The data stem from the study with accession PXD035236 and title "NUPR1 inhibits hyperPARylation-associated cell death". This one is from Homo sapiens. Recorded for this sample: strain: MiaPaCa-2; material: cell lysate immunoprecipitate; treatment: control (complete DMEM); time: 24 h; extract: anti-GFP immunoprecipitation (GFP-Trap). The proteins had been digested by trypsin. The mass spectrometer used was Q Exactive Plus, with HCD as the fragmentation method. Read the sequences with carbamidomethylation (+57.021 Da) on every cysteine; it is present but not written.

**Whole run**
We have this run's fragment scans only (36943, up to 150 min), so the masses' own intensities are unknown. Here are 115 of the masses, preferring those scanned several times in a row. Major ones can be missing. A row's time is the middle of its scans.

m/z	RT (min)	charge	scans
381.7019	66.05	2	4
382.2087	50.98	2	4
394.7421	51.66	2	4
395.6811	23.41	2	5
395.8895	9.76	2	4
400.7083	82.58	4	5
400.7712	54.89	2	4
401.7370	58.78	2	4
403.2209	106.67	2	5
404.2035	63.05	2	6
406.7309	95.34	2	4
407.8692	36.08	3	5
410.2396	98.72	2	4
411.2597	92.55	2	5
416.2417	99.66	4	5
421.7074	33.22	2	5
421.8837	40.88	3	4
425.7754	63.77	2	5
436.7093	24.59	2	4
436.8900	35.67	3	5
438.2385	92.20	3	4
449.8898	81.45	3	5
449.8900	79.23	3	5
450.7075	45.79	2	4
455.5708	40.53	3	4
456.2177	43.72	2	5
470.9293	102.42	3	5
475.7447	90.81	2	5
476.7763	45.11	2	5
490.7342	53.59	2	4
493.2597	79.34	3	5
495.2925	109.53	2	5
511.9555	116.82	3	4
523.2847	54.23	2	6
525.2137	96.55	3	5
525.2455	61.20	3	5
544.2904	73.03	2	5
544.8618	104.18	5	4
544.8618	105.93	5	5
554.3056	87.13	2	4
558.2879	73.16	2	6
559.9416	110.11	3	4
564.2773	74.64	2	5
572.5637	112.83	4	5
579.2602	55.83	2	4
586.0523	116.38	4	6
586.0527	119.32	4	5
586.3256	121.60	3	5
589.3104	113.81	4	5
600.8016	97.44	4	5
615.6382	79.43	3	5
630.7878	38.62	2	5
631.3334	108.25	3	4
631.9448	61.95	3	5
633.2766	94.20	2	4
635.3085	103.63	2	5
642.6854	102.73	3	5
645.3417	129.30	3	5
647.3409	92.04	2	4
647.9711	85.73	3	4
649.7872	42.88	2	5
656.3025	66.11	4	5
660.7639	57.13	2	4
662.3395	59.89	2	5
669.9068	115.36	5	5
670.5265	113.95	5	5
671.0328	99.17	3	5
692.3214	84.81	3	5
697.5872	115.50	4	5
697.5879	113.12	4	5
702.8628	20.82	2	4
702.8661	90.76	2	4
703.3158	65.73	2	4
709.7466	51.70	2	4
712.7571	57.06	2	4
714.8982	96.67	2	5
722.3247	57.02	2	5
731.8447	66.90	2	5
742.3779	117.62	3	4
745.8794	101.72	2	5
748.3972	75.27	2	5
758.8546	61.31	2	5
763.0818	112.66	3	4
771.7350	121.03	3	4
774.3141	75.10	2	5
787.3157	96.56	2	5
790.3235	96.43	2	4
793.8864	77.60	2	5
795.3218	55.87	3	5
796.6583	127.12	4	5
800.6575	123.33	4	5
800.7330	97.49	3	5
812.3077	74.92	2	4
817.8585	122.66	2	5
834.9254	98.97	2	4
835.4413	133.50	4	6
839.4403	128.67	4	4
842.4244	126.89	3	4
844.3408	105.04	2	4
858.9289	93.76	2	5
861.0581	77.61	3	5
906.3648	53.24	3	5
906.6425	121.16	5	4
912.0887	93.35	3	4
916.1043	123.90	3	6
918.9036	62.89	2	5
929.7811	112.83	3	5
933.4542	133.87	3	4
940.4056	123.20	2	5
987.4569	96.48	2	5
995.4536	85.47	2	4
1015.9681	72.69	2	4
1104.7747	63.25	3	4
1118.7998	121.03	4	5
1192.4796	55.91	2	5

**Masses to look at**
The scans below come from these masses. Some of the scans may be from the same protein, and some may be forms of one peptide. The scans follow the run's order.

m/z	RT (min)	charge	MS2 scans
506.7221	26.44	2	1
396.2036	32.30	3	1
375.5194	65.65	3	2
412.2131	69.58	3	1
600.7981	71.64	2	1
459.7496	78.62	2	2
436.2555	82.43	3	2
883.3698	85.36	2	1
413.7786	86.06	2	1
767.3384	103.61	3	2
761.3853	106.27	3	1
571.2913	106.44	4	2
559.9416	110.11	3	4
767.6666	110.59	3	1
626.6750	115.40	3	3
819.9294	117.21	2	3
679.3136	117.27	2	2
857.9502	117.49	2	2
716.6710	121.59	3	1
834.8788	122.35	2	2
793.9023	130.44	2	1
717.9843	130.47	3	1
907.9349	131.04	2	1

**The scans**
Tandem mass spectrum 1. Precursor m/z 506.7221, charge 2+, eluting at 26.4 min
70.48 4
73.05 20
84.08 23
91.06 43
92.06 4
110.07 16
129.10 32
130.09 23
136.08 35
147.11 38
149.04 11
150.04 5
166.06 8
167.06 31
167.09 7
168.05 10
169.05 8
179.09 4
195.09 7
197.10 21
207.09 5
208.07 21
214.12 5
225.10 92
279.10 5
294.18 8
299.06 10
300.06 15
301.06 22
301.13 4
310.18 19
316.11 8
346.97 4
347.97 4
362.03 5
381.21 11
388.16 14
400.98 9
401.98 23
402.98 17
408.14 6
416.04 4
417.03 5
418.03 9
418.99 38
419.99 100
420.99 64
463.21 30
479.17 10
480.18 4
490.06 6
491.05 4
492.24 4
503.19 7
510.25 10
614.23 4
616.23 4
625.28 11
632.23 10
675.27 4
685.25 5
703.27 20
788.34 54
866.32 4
Possible identities:
* SHYDEAYK	0.99
From: Amyloid protein-binding protein 2 (APPBP2, Q92624)
Fragment annotation: 147.11: y1 | 310.18: y2 | 381.21: y3 | 510.25: y4 | 625.28: y5 | 788.34: y6 | 463.21: y7++ | 225.10: b2 | 388.16: b3 | 503.19: b4 | 632.23: b5 | 703.27: b6 | 866.32: b7 | 129.10: y1-H2O | 130.09: y1-NH3 | 492.24: y4-H2O | 207.09: b2-H2O | 685.25: b6-H2O | 197.10: a2 | 675.27: a6 | 279.10: int YD | 301.13: int HY | 316.11: int DEA | 408.14: int YDE | 479.17: int YDEA | 84.08: imm K-NH3 | 110.07: imm H | 136.08: imm Y

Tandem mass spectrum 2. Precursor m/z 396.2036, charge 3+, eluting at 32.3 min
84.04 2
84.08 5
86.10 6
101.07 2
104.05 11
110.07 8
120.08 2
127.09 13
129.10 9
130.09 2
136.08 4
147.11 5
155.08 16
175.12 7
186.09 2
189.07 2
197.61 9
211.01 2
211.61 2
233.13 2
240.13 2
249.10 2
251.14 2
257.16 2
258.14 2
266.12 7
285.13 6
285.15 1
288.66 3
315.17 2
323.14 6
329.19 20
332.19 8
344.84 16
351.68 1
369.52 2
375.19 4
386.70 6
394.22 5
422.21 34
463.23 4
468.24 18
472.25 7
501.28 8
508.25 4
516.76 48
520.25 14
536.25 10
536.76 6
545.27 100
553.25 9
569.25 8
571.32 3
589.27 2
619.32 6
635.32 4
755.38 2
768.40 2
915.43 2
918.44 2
Possible identities:
* PGPYDRPGTAR	0.99
From: Heterogeneous nuclear ribonucleoprotein F (HNRNPF, P52597)
Fragment annotation: 175.12: y1 | 501.28: y5 | 251.14: y5++ | 329.19: y6++ | 386.70: y7++ | 468.24: y8++ | 516.76: y9++ | 344.84: y9+++ | 545.27: y10++ | 155.08: b2 | 755.38: y7-NH3 | 918.44: y8-NH3 | 508.25: y9-NH3++ | 536.76: y10-NH3++ | 127.09: a2 | 136.08: imm Y

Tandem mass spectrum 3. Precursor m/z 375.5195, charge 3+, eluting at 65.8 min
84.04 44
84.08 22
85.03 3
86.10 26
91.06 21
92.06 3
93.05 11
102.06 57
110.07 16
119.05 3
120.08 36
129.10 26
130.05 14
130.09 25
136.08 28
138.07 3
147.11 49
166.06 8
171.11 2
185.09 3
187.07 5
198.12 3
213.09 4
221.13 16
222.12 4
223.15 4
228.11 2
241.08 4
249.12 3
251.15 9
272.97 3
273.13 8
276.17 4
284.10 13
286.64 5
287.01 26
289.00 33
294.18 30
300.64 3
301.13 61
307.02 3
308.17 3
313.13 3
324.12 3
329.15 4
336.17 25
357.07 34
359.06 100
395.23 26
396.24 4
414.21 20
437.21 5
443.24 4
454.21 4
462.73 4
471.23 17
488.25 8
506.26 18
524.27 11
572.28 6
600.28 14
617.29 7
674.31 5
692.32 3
Possible identities:
* YHLGEETFK picked at isotope +1	0.99
From: Amyloid protein-binding protein 2 (APPBP2, Q92624)
Fragment annotation: 147.11: y1 | 294.18: y2 | 395.23: y3 | 198.12: y3++ | 524.27: y4 | 301.13: b2 | 414.21: b3 | 471.23: b4 | 600.28: b5 | 300.64: b5++ | 129.10: y1-H2O | 130.09: y1-NH3 | 276.17: y2-H2O | 506.26: y4-H2O | 692.32: y6-H2O | 273.13: a2 | 443.24: a4 | 572.28: a5 | 171.11: int LG | 187.07: int GE | 221.13: int TF-CO | 223.15: int HL-CO | 249.12: int TF | 251.15: int HL | 308.17: int HLG | 437.21: int HLGE | 84.04: imm E-H2O | 84.08: imm K-NH3 | 86.10: imm L/I | 102.06: imm E | 110.07: imm H | 120.08: imm F | 136.08: imm Y

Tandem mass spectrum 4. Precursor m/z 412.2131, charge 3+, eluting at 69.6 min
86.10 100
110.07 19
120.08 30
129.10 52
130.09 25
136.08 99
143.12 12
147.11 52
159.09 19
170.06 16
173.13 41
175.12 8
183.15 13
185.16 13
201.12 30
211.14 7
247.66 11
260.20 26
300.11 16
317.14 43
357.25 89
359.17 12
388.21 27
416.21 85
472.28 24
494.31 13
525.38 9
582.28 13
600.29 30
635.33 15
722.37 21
Possible identities:
* CRVPSYDPLK	0.99
From: 5'-nucleotidase (NT5E, P21589)
Fragment annotation: 147.11: y1 | 260.20: y2 | 357.25: y3 | 472.28: y4 | 635.33: y5 | 722.37: y6 | 317.14: b2 | 416.21: b3 | 600.29: b5 | 129.10: y1-H2O | 130.09: y1-NH3 | 300.11: b2-NH3 | 582.28: b5-H2O | 388.21: a3 | 183.15: int PL-CO | 211.14: int PL | 86.10: imm L/I | 136.08: imm Y

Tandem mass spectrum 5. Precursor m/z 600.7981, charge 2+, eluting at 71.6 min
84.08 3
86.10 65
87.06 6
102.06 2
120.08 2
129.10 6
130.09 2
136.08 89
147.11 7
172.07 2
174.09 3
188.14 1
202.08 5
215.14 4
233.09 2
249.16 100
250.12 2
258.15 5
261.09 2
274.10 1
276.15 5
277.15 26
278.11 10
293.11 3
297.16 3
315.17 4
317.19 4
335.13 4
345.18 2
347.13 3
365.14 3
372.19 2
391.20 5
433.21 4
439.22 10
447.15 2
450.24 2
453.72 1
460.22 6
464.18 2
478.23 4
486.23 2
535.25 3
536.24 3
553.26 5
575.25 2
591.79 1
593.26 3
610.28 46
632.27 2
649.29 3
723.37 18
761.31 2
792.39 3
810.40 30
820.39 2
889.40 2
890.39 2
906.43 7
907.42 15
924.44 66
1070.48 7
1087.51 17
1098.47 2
Possible identities:
* LYNSIGNYEK	0.99
From: Amyloid protein-binding protein 2 (APPBP2, Q92624)
Fragment annotation: 147.11: y1 | 276.15: y2 | 439.22: y3 | 553.26: y4 | 610.28: y5 | 723.37: y6 | 810.40: y7 | 924.44: y8 | 1087.51: y9 | 277.15: b2 | 391.20: b3 | 478.23: b4 | 129.10: y1-H2O | 130.09: y1-NH3 | 258.15: y2-H2O | 535.25: y4-H2O | 536.24: y4-NH3 | 593.26: y5-NH3 | 792.39: y7-H2O | 906.43: y8-H2O | 453.72: y8-H2O++ | 1070.48: y9-NH3 | 460.22: b4-H2O | 249.16: a2 | 450.24: a4 | 591.79: p-H2O++ | 172.07: int GN | 174.09: int NS-CO | 202.08: int NS | 250.12: int YN-CO | 278.11: int YN | 293.11: int YE | 297.16: int NSI-H2O | 315.17: int NSI | 335.13: int GNY | 347.13: int YNS-H2O | 365.14: int YNS | 372.19: int NSIG | 464.18: int GNYE | 84.08: imm K-NH3 | 86.10: imm L/I | 87.06: imm N | 102.06: imm E | 136.08: imm Y

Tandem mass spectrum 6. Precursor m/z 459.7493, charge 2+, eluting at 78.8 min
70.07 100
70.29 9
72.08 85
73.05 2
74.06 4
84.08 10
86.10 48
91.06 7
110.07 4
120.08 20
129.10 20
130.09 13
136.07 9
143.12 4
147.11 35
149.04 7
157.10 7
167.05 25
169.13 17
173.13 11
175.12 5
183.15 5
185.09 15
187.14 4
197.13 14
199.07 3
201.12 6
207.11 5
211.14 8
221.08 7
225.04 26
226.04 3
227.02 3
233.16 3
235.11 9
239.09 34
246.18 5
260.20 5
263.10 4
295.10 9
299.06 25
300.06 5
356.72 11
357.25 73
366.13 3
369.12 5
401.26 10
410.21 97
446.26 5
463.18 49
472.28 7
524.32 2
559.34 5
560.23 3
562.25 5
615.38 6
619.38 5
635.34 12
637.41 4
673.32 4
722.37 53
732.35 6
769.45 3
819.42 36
Relative to scan 4, the neutral mass is about 316.13 Da lighter. The peaks in common include that scan's y1, y2, y3, y4, y5 and y6.
Possible identities:
* VPSYDPLK	0.99
From: 5'-nucleotidase (NT5E, P21589)
Fragment annotation: 147.11: y1 | 260.20: y2 | 357.25: y3 | 472.28: y4 | 635.34: y5 | 722.37: y6 | 819.42: y7 | 410.21: y7++ | 197.13: b2 | 562.25: b5 | 129.10: y1-H2O | 130.09: y1-NH3 | 169.13: a2 | 157.10: int PS-CO | 183.15: int PL-CO | 185.09: int PS | 211.14: int PL | 366.13: int SYD | 463.18: int PSYD | 560.23: int PSYDP | 673.32: int PSYDPL | 70.07: imm P | 72.08: imm V | 84.08: imm K-NH3 | 86.10: imm L/I | 136.07: imm Y

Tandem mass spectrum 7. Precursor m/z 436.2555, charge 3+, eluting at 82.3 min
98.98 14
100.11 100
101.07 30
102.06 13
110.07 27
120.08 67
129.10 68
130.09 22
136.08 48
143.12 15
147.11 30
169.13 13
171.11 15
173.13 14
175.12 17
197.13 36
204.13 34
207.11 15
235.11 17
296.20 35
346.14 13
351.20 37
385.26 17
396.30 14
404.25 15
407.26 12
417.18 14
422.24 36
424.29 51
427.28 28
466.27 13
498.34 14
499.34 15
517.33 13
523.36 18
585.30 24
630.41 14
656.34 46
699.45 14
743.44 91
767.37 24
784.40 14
Possible identities:
* KVPVVQAYAFGK	0.99
From: 5'-nucleotidase (NT5E, P21589)
Fragment annotation: 147.11: y1 | 204.13: y2 | 351.20: y3 | 422.24: y4 | 585.30: y5 | 656.34: y6 | 784.40: y7 | 424.29: b4 | 523.36: b5 | 129.10: y1-H2O | 130.09: y1-NH3 | 767.37: y7-NH3 | 407.26: b4-NH3 | 396.30: a4 | 296.20: int VPV | 101.07: imm Q | 120.08: imm F | 136.08: imm Y

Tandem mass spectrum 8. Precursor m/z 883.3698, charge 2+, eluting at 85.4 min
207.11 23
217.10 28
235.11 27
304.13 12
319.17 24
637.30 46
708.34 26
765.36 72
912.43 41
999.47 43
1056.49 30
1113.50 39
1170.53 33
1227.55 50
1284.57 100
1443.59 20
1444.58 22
Possible identities:
* FSSCGGGGGSFGAGGGFGSR	0.99
From: Keratin, type II cytoskeletal 1 (KRT1, P04264) (or a close relative), a common contaminant
Fragment annotation: 319.17: y3 | 637.30: y7 | 708.34: y8 | 765.36: y9 | 912.43: y10 | 999.47: y11 | 1056.49: y12 | 1113.50: y13 | 1170.53: y14 | 1227.55: y15 | 1284.57: y16 | 1444.58: y17 | 235.11: b2 | 217.10: b2-H2O | 304.13: b3-H2O | 207.11: a2

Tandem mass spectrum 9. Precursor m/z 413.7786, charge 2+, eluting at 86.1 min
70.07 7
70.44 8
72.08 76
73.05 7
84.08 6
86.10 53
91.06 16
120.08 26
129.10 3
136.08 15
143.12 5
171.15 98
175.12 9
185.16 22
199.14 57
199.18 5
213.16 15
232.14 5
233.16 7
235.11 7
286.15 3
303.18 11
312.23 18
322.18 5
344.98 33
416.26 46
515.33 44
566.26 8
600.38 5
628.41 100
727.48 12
Possible identities:
* VVLVLAGR	0.99
From: Large ribosomal subunit protein eL27 (RPL27, P61353)
Fragment annotation: 175.12: y1 | 232.14: y2 | 303.18: y3 | 416.26: y4 | 515.33: y5 | 628.41: y6 | 727.48: y7 | 199.14: b2 | 312.23: b3 | 286.15: y3-NH3 | 171.15: a2 | 185.16: int VL-CO | 213.16: int VL | 72.08: imm V | 86.10: imm L/I

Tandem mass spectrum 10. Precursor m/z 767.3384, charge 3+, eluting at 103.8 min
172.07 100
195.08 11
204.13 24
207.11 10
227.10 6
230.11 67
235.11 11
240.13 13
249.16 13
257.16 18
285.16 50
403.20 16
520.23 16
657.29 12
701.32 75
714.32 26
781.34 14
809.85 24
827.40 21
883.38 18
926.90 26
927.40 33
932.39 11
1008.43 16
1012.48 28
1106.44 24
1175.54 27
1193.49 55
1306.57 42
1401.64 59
Possible identities:
* GNLYSFGCPEYGQLGHNSDGK	0.99
From: Protein RCC2 (RCC2, Q9P258)
Fragment annotation: 204.13: y2 | 520.23: y5 | 657.29: y6 | 714.32: y7 | 827.40: y8 | 1012.48: y10 | 1175.54: y11 | 1401.64: y13 | 701.32: y13++ | 781.34: y14++ | 809.85: y15++ | 883.38: y16++ | 926.90: y17++ | 1008.43: y18++ | 172.07: b2 | 285.16: b3 | 257.16: a3 | 207.11: int SF-CO | 227.10: int PE | 235.11: int SF | 927.40: y17++ isotope

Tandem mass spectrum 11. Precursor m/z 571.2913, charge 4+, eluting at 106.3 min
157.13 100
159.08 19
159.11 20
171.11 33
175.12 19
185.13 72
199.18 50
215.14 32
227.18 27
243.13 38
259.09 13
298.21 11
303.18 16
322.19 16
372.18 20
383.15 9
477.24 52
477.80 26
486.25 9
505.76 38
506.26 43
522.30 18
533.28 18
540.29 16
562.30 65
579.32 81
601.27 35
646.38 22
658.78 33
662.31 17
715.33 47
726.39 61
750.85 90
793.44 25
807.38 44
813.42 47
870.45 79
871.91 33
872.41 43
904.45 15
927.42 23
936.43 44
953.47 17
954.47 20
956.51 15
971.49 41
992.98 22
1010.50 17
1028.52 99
Possible identities:
* ALILEEIAIDCHNKETEQR	0.99
From: Amyloid protein-binding protein 2 (APPBP2, Q92624)
Fragment annotation: 175.12: y1 | 303.18: y2 | 662.31: y5 | 904.45: y7 | 601.27: y9++ | 658.78: y10++ | 715.33: y11++ | 750.85: y12++ | 807.38: y13++ | 871.91: y14++ | 936.43: y15++ | 992.98: y16++ | 185.13: b2 | 298.21: b3 | 927.42: y15-H2O++ | 157.13: a2 | 372.18: int LEE | 872.41: y14++ isotope

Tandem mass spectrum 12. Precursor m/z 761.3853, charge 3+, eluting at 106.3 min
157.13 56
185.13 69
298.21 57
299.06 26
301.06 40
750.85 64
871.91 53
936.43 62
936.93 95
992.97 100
The same neutral mass as scan 11, in a different charge state and at about the same time. Recurring here: scan 11's b2, b3, y12++, y14++, y15++ and y16++.
Possible identities:
* ALILEEIAIDCHNKETEQR	0.90
From: Amyloid protein-binding protein 2 (APPBP2, Q92624)
Fragment annotation: 750.85: y12++ | 871.91: y14++ | 936.43: y15++ | 992.97: y16++ | 185.13: b2 | 298.21: b3 | 157.13: a2 | 936.93: y15++ isotope

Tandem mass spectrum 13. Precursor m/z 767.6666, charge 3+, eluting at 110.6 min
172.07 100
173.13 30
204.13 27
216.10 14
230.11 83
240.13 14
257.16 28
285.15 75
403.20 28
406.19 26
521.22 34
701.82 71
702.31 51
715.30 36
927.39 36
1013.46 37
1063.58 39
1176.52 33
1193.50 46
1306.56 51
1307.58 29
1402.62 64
Relative to scan 10, the neutral mass is about 0.98 Da heavier. The peaks in common include that scan's b2, b3 and y2. Moved by the same mass: that scan's y5 to 521.22, y7 to 715.30, y10 to 1013.46, y11 to 1176.52, y13 to 1402.62.
Possible identities:
* GNLYSFGCPEYGQLGHN[+0.9840]SDGK	0.98
From: Protein RCC2 (RCC2, Q9P258)
Fragment annotation: 204.13: y2 | 406.19: y4 | 521.22: y5 | 715.30: y7 | 1013.46: y10 | 1176.52: y11 | 1402.62: y13 | 701.82: y13++ | 927.39: y17++ | 172.07: b2 | 285.15: b3 | 257.16: a3

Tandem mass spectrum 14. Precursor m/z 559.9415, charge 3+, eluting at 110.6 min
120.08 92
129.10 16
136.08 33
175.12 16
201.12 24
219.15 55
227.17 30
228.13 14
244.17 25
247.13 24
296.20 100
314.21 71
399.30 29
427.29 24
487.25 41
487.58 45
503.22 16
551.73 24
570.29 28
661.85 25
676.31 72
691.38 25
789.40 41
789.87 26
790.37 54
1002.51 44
Possible identities:
* VFEYHNVLSNWNR	0.99
From: Amyloid protein-binding protein 2 (APPBP2, Q92624)
Fragment annotation: 175.12: y1 | 789.40: y6 | 570.29: y9++ | 789.87: y12++ | 676.31: b5 | 1002.51: b8 | 219.15: a2 | 201.12: int LS | 120.08: imm F | 136.08: imm Y

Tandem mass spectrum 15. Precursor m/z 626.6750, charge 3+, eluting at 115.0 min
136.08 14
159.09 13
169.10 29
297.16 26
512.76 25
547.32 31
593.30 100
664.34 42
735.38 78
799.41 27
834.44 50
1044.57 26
Possible identities:
* PLPPAAIESPAVAAPAYSR	0.90
Fragment annotation: 593.30: y5 | 297.16: y5++ | 664.34: y6 | 735.38: y7 | 834.44: y8 | 547.32: b6 | 1044.57: b11 | 169.10: int PA | 136.08: imm Y

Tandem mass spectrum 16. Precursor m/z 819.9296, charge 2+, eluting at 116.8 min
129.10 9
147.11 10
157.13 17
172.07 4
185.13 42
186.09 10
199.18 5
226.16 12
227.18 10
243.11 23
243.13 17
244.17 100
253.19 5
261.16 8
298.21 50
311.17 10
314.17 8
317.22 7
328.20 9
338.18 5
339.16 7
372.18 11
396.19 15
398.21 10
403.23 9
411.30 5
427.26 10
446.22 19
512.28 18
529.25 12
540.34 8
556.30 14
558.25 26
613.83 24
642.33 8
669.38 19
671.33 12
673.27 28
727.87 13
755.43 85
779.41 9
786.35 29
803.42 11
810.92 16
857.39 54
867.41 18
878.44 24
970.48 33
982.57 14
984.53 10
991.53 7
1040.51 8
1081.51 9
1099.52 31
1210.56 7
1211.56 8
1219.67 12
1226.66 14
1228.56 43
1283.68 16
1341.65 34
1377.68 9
Against scan 12, this peptide measures about 643.29 Da lighter. The peaks in common include scan 12's b2 and b3. Moved by the same mass, divided by the ion's charge: scan 12's y16++ to 671.33 (y11++ here).
Possible identities:
* ALILEEIAIDCHNK	0.99
From: Amyloid protein-binding protein 2 (APPBP2, Q92624)
Fragment annotation: 147.11: y1 | 261.16: y2 | 398.21: y3 | 558.25: y4 | 673.27: y5 | 786.35: y6 | 857.39: y7 | 970.48: y8 | 1099.52: y9 | 1228.56: y10 | 1341.65: y11 | 671.33: y11++ | 727.87: y12++ | 185.13: b2 | 298.21: b3 | 411.30: b4 | 540.34: b5 | 669.38: b6 | 129.10: y1-H2O | 1081.51: y9-H2O | 157.13: a2 | 810.92: p-H2O++ | 199.18: int LI-CO | 227.18: int LI | 243.13: int LE | 314.17: int EIA | 372.18: int LEE | 427.26: int EIAI

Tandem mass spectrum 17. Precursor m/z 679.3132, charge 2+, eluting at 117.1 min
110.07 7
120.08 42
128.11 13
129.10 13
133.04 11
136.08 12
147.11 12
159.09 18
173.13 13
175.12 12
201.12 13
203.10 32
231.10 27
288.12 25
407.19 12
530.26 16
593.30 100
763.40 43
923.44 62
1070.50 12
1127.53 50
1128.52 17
Possible identities:
* TEGFCGLPSFSR	0.99
From: Alpha-ketoglutarate-dependent dioxygenase alkB homolog 4 (ALKBH4, Q9NXW9)
Fragment annotation: 175.12: y1 | 593.30: y5 | 763.40: y7 | 923.44: y8 | 1070.50: y9 | 1127.53: y10 | 231.10: b2 | 288.12: b3 | 203.10: a2 | 120.08: imm F | 133.04: imm C(cam)

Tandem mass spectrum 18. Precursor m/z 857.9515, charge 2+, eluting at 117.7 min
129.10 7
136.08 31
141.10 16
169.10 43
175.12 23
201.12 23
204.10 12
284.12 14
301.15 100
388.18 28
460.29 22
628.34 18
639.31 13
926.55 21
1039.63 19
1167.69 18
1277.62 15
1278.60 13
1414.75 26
Possible identities:
* KLFAPQQILQCSPAN	0.99
From: Thymidine kinase, cytosolic (TK1, P04183)
Fragment annotation: 204.10: y2 | 301.15: y3 | 388.18: y4 | 460.29: b4 | 926.55: b8 | 1039.63: b9 | 1167.69: b10 | 1414.75: b12 | 284.12: y3-NH3 | 141.10: int AP-CO | 169.10: int AP

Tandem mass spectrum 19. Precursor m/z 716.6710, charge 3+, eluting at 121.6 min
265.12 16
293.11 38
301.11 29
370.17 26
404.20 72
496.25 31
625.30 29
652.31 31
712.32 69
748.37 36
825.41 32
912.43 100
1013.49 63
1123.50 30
Possible identities:
* DGQLGLGHTEDIPYFTPCK	0.90
From: Secretion-regulating guanine nucleotide exchange factor (SERGEF, Q9UGK8)
Fragment annotation: 404.20: y3 | 652.31: y5 | 912.43: y7 | 301.11: b3 | 1123.50: b11

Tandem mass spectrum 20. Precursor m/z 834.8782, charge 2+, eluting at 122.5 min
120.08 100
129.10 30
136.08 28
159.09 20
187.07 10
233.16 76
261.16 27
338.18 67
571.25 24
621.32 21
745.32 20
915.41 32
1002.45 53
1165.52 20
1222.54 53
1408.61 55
Possible identities:
* LFGEGYSGLEYDYR	0.99
From: Amyloid protein-binding protein 2 (APPBP2, Q92624)
Fragment annotation: 338.18: y2 | 745.32: y5 | 915.41: y7 | 1002.45: y8 | 1165.52: y9 | 1222.54: y10 | 1408.61: y12 | 261.16: b2 | 233.16: a2 | 187.07: int GE | 120.08: imm F | 136.08: imm Y

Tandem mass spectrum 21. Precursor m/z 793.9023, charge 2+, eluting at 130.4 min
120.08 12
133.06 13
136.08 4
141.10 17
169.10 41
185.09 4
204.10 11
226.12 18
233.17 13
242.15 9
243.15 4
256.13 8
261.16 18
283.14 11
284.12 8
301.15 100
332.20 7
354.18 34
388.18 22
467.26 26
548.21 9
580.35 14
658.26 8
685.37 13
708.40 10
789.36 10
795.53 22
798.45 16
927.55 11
Relative to scan 18, this peptide measures about 128.10 Da lighter. Shared peaks include that scan's y2, y3 and y4. Moved by the same mass: scan 18's b4 to 332.20 (b3 here), b8 to 798.45 (b7 here).
Possible identities:
* LFAPQQILQCSPAN	0.99
From: Thymidine kinase, cytosolic (TK1, P04183)
Fragment annotation: 133.06: y1 | 204.10: y2 | 301.15: y3 | 388.18: y4 | 548.21: y5 | 789.36: y7 | 261.16: b2 | 332.20: b3 | 685.37: b6 | 798.45: b7 | 283.14: y3-H2O | 284.12: y3-NH3 | 658.26: y6-H2O | 243.15: b2-H2O | 233.17: a2 | 141.10: int AP-CO | 169.10: int AP | 185.09: int SP | 226.12: int PQ | 242.15: int QI | 256.13: int SPA | 354.18: int PQQ | 467.26: int PQQI | 580.35: int PQQIL | 708.40: int PQQILQ | 120.08: imm F

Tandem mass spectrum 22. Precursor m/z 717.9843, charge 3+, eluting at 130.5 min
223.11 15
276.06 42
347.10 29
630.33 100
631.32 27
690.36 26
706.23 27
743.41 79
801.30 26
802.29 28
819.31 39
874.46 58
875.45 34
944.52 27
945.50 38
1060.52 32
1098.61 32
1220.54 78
Possible identities:
* ECNMGNLICDAMINNNLR	0.90
From: 5'-nucleotidase (NT5E, P21589)
Fragment annotation: 630.33: y5 | 743.41: y6 | 874.46: y7 | 945.50: y8 | 1060.52: y9 | 1220.54: y10 | 706.23: b6 | 819.31: b7 | 801.30: b7-H2O | 802.29: b7-NH3 | 276.06: int CD | 347.10: int CDA

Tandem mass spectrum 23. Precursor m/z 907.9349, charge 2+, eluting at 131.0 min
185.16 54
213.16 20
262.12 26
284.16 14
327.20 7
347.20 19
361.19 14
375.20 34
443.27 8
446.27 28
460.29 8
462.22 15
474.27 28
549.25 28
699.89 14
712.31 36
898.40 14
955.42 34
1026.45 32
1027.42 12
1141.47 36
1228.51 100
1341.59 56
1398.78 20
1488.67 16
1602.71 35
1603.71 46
Possible identities:
* VLGGFLSDAGWYSDAEK	0.99
From: Amyloid protein-binding protein 2 (APPBP2, Q92624)
Fragment annotation: 462.22: y4 | 549.25: y5 | 712.31: y6 | 898.40: y7 | 955.42: y8 | 1026.45: y9 | 1141.47: y10 | 1228.51: y11 | 1341.59: y12 | 1488.67: y13 | 1602.71: y15 | 213.16: b2 | 327.20: b4 | 474.27: b5 | 185.16: a2 | 446.27: a5 | 262.12: int GGF | 375.20: int LGGF | 1603.71: y15 isotope

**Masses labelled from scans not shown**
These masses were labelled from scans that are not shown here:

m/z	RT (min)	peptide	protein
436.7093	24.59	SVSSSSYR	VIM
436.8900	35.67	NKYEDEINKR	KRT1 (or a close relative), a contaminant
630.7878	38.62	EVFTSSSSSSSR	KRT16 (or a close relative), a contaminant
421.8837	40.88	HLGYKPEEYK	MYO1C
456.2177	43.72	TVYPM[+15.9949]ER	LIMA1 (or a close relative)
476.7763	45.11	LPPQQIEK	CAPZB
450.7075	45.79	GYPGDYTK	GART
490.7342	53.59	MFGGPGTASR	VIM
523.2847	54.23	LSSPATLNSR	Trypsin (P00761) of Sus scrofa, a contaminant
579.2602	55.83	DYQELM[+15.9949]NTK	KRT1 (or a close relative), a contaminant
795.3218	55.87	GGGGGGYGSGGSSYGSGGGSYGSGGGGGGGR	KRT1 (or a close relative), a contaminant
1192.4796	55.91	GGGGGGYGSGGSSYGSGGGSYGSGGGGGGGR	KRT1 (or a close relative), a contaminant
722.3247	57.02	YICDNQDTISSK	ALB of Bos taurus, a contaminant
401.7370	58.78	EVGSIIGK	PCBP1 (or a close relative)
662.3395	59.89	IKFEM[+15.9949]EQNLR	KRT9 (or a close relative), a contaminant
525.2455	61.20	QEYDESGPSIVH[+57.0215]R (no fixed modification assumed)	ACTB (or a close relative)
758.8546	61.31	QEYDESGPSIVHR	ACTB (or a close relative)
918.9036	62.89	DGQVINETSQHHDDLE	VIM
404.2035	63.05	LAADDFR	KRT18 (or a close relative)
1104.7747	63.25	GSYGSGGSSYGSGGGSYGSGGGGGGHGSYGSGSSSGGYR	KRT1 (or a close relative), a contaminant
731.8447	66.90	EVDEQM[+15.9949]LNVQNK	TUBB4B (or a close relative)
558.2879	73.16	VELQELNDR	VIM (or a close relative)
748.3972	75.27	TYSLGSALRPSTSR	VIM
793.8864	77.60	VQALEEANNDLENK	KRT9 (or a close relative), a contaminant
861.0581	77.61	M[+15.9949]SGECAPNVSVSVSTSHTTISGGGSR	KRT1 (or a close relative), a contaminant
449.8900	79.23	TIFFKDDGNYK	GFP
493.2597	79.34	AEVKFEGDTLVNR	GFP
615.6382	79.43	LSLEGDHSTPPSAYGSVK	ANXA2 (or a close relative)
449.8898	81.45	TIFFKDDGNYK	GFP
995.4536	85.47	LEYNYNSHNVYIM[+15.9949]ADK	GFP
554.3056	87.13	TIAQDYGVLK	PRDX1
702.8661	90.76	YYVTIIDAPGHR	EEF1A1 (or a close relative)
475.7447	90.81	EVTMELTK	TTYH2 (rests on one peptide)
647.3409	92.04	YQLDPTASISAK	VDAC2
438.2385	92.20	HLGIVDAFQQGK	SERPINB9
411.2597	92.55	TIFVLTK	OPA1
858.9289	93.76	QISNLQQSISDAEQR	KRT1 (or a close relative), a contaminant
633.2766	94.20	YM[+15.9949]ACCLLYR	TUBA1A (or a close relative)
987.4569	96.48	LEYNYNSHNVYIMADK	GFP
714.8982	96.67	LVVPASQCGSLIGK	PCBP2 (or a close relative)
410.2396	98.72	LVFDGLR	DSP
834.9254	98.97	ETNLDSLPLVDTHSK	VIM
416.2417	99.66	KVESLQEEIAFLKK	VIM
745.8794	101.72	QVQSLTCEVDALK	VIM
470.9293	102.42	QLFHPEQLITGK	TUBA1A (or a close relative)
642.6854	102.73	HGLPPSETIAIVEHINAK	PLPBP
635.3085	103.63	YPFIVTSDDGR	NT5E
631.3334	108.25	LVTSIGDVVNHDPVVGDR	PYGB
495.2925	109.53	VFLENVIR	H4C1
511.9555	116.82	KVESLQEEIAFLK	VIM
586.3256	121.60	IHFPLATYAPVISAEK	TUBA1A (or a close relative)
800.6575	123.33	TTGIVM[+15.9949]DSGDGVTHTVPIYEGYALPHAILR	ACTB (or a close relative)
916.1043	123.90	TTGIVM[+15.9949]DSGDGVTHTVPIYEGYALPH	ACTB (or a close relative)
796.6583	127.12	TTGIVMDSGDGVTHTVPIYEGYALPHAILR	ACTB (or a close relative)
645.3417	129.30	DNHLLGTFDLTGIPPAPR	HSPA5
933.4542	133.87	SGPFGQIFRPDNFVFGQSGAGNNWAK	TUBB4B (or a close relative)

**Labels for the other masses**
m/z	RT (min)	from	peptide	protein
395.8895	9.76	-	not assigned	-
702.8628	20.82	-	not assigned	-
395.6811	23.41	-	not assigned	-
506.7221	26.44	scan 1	SHYDEAYK	APPBP2
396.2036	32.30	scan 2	PGPYDRPGTAR	HNRNPF
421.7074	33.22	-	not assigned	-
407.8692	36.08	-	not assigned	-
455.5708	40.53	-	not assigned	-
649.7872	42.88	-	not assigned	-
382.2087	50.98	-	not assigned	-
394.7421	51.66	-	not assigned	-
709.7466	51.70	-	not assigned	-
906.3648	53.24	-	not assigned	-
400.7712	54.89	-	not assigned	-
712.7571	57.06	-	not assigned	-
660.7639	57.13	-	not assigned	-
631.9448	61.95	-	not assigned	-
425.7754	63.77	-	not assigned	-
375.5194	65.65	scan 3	YHLGEETFK picked at isotope +1	APPBP2
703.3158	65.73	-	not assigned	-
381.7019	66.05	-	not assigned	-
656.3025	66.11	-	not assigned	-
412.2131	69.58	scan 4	CRVPSYDPLK	NT5E
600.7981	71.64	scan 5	LYNSIGNYEK	APPBP2
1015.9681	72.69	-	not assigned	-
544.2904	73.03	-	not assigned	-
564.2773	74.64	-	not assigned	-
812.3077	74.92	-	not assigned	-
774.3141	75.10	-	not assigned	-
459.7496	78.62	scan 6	VPSYDPLK	NT5E
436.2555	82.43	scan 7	KVPVVQAYAFGK	NT5E
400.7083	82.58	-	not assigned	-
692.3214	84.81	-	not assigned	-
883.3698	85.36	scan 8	FSSCGGGGGSFGAGGGFGSR	KRT1 (or a close relative), a contaminant
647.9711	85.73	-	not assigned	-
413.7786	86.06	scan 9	VVLVLAGR	RPL27
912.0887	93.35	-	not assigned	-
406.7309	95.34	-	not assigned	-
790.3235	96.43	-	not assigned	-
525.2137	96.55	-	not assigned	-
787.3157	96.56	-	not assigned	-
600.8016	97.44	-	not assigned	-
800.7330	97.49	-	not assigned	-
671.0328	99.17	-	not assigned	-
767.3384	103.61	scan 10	GNLYSFGCPEYGQLGHNSDGK	RCC2
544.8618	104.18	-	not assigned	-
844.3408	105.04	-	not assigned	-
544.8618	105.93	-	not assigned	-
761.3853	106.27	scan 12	ALILEEIAIDCHNKETEQR	APPBP2
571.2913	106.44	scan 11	ALILEEIAIDCHNKETEQR	APPBP2
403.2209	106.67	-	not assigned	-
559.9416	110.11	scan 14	VFEYHNVLSNWNR	APPBP2
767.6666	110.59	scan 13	GNLYSFGCPEYGQLGHN[+0.9840]SDGK	RCC2
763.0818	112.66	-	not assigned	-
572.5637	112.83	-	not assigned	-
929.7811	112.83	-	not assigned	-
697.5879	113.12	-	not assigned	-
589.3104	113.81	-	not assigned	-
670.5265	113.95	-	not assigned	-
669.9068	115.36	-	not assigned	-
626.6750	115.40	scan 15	PLPPAAIESPAVAAPAYSR	-
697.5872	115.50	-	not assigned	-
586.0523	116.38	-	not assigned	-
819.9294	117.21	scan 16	ALILEEIAIDCHNK	APPBP2
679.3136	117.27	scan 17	TEGFCGLPSFSR	ALKBH4
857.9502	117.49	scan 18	KLFAPQQILQCSPAN	TK1
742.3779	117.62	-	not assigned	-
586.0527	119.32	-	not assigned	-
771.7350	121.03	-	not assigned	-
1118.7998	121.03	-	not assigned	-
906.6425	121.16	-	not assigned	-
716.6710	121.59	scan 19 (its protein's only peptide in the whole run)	DGQLGLGHTEDIPYFTPCK	SERGEF (rests on one peptide)
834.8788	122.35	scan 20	LFGEGYSGLEYDYR	APPBP2
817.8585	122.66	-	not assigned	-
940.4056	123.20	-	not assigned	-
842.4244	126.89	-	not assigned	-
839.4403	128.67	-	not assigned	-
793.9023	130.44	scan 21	LFAPQQILQCSPAN	TK1
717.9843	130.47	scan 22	ECNMGNLICDAMINNNLR	NT5E
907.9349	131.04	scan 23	VLGGFLSDAGWYSDAEK	APPBP2
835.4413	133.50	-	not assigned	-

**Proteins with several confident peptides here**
- Scans 1, 3, 5, 11, 12, 14, 16, 20 and 23: 8 peptides of Amyloid protein-binding protein 2 (APPBP2, Q92624). These scans cover residues 125-141, 179-187, 220-227, 383-401, 505-518 and 523-545 of its 585 residues.
- Scans 4, 6, 7 and 22: 4 peptides of 5'-nucleotidase (NT5E, P21589). These scans cover residues 274-285, 357-374 and 479-488 of its 574 residues.
- Scans 18 and 21: 2 peptides of Thymidine kinase, cytosolic (TK1, P04183). These scans cover residues 220-234 of its 234 residues.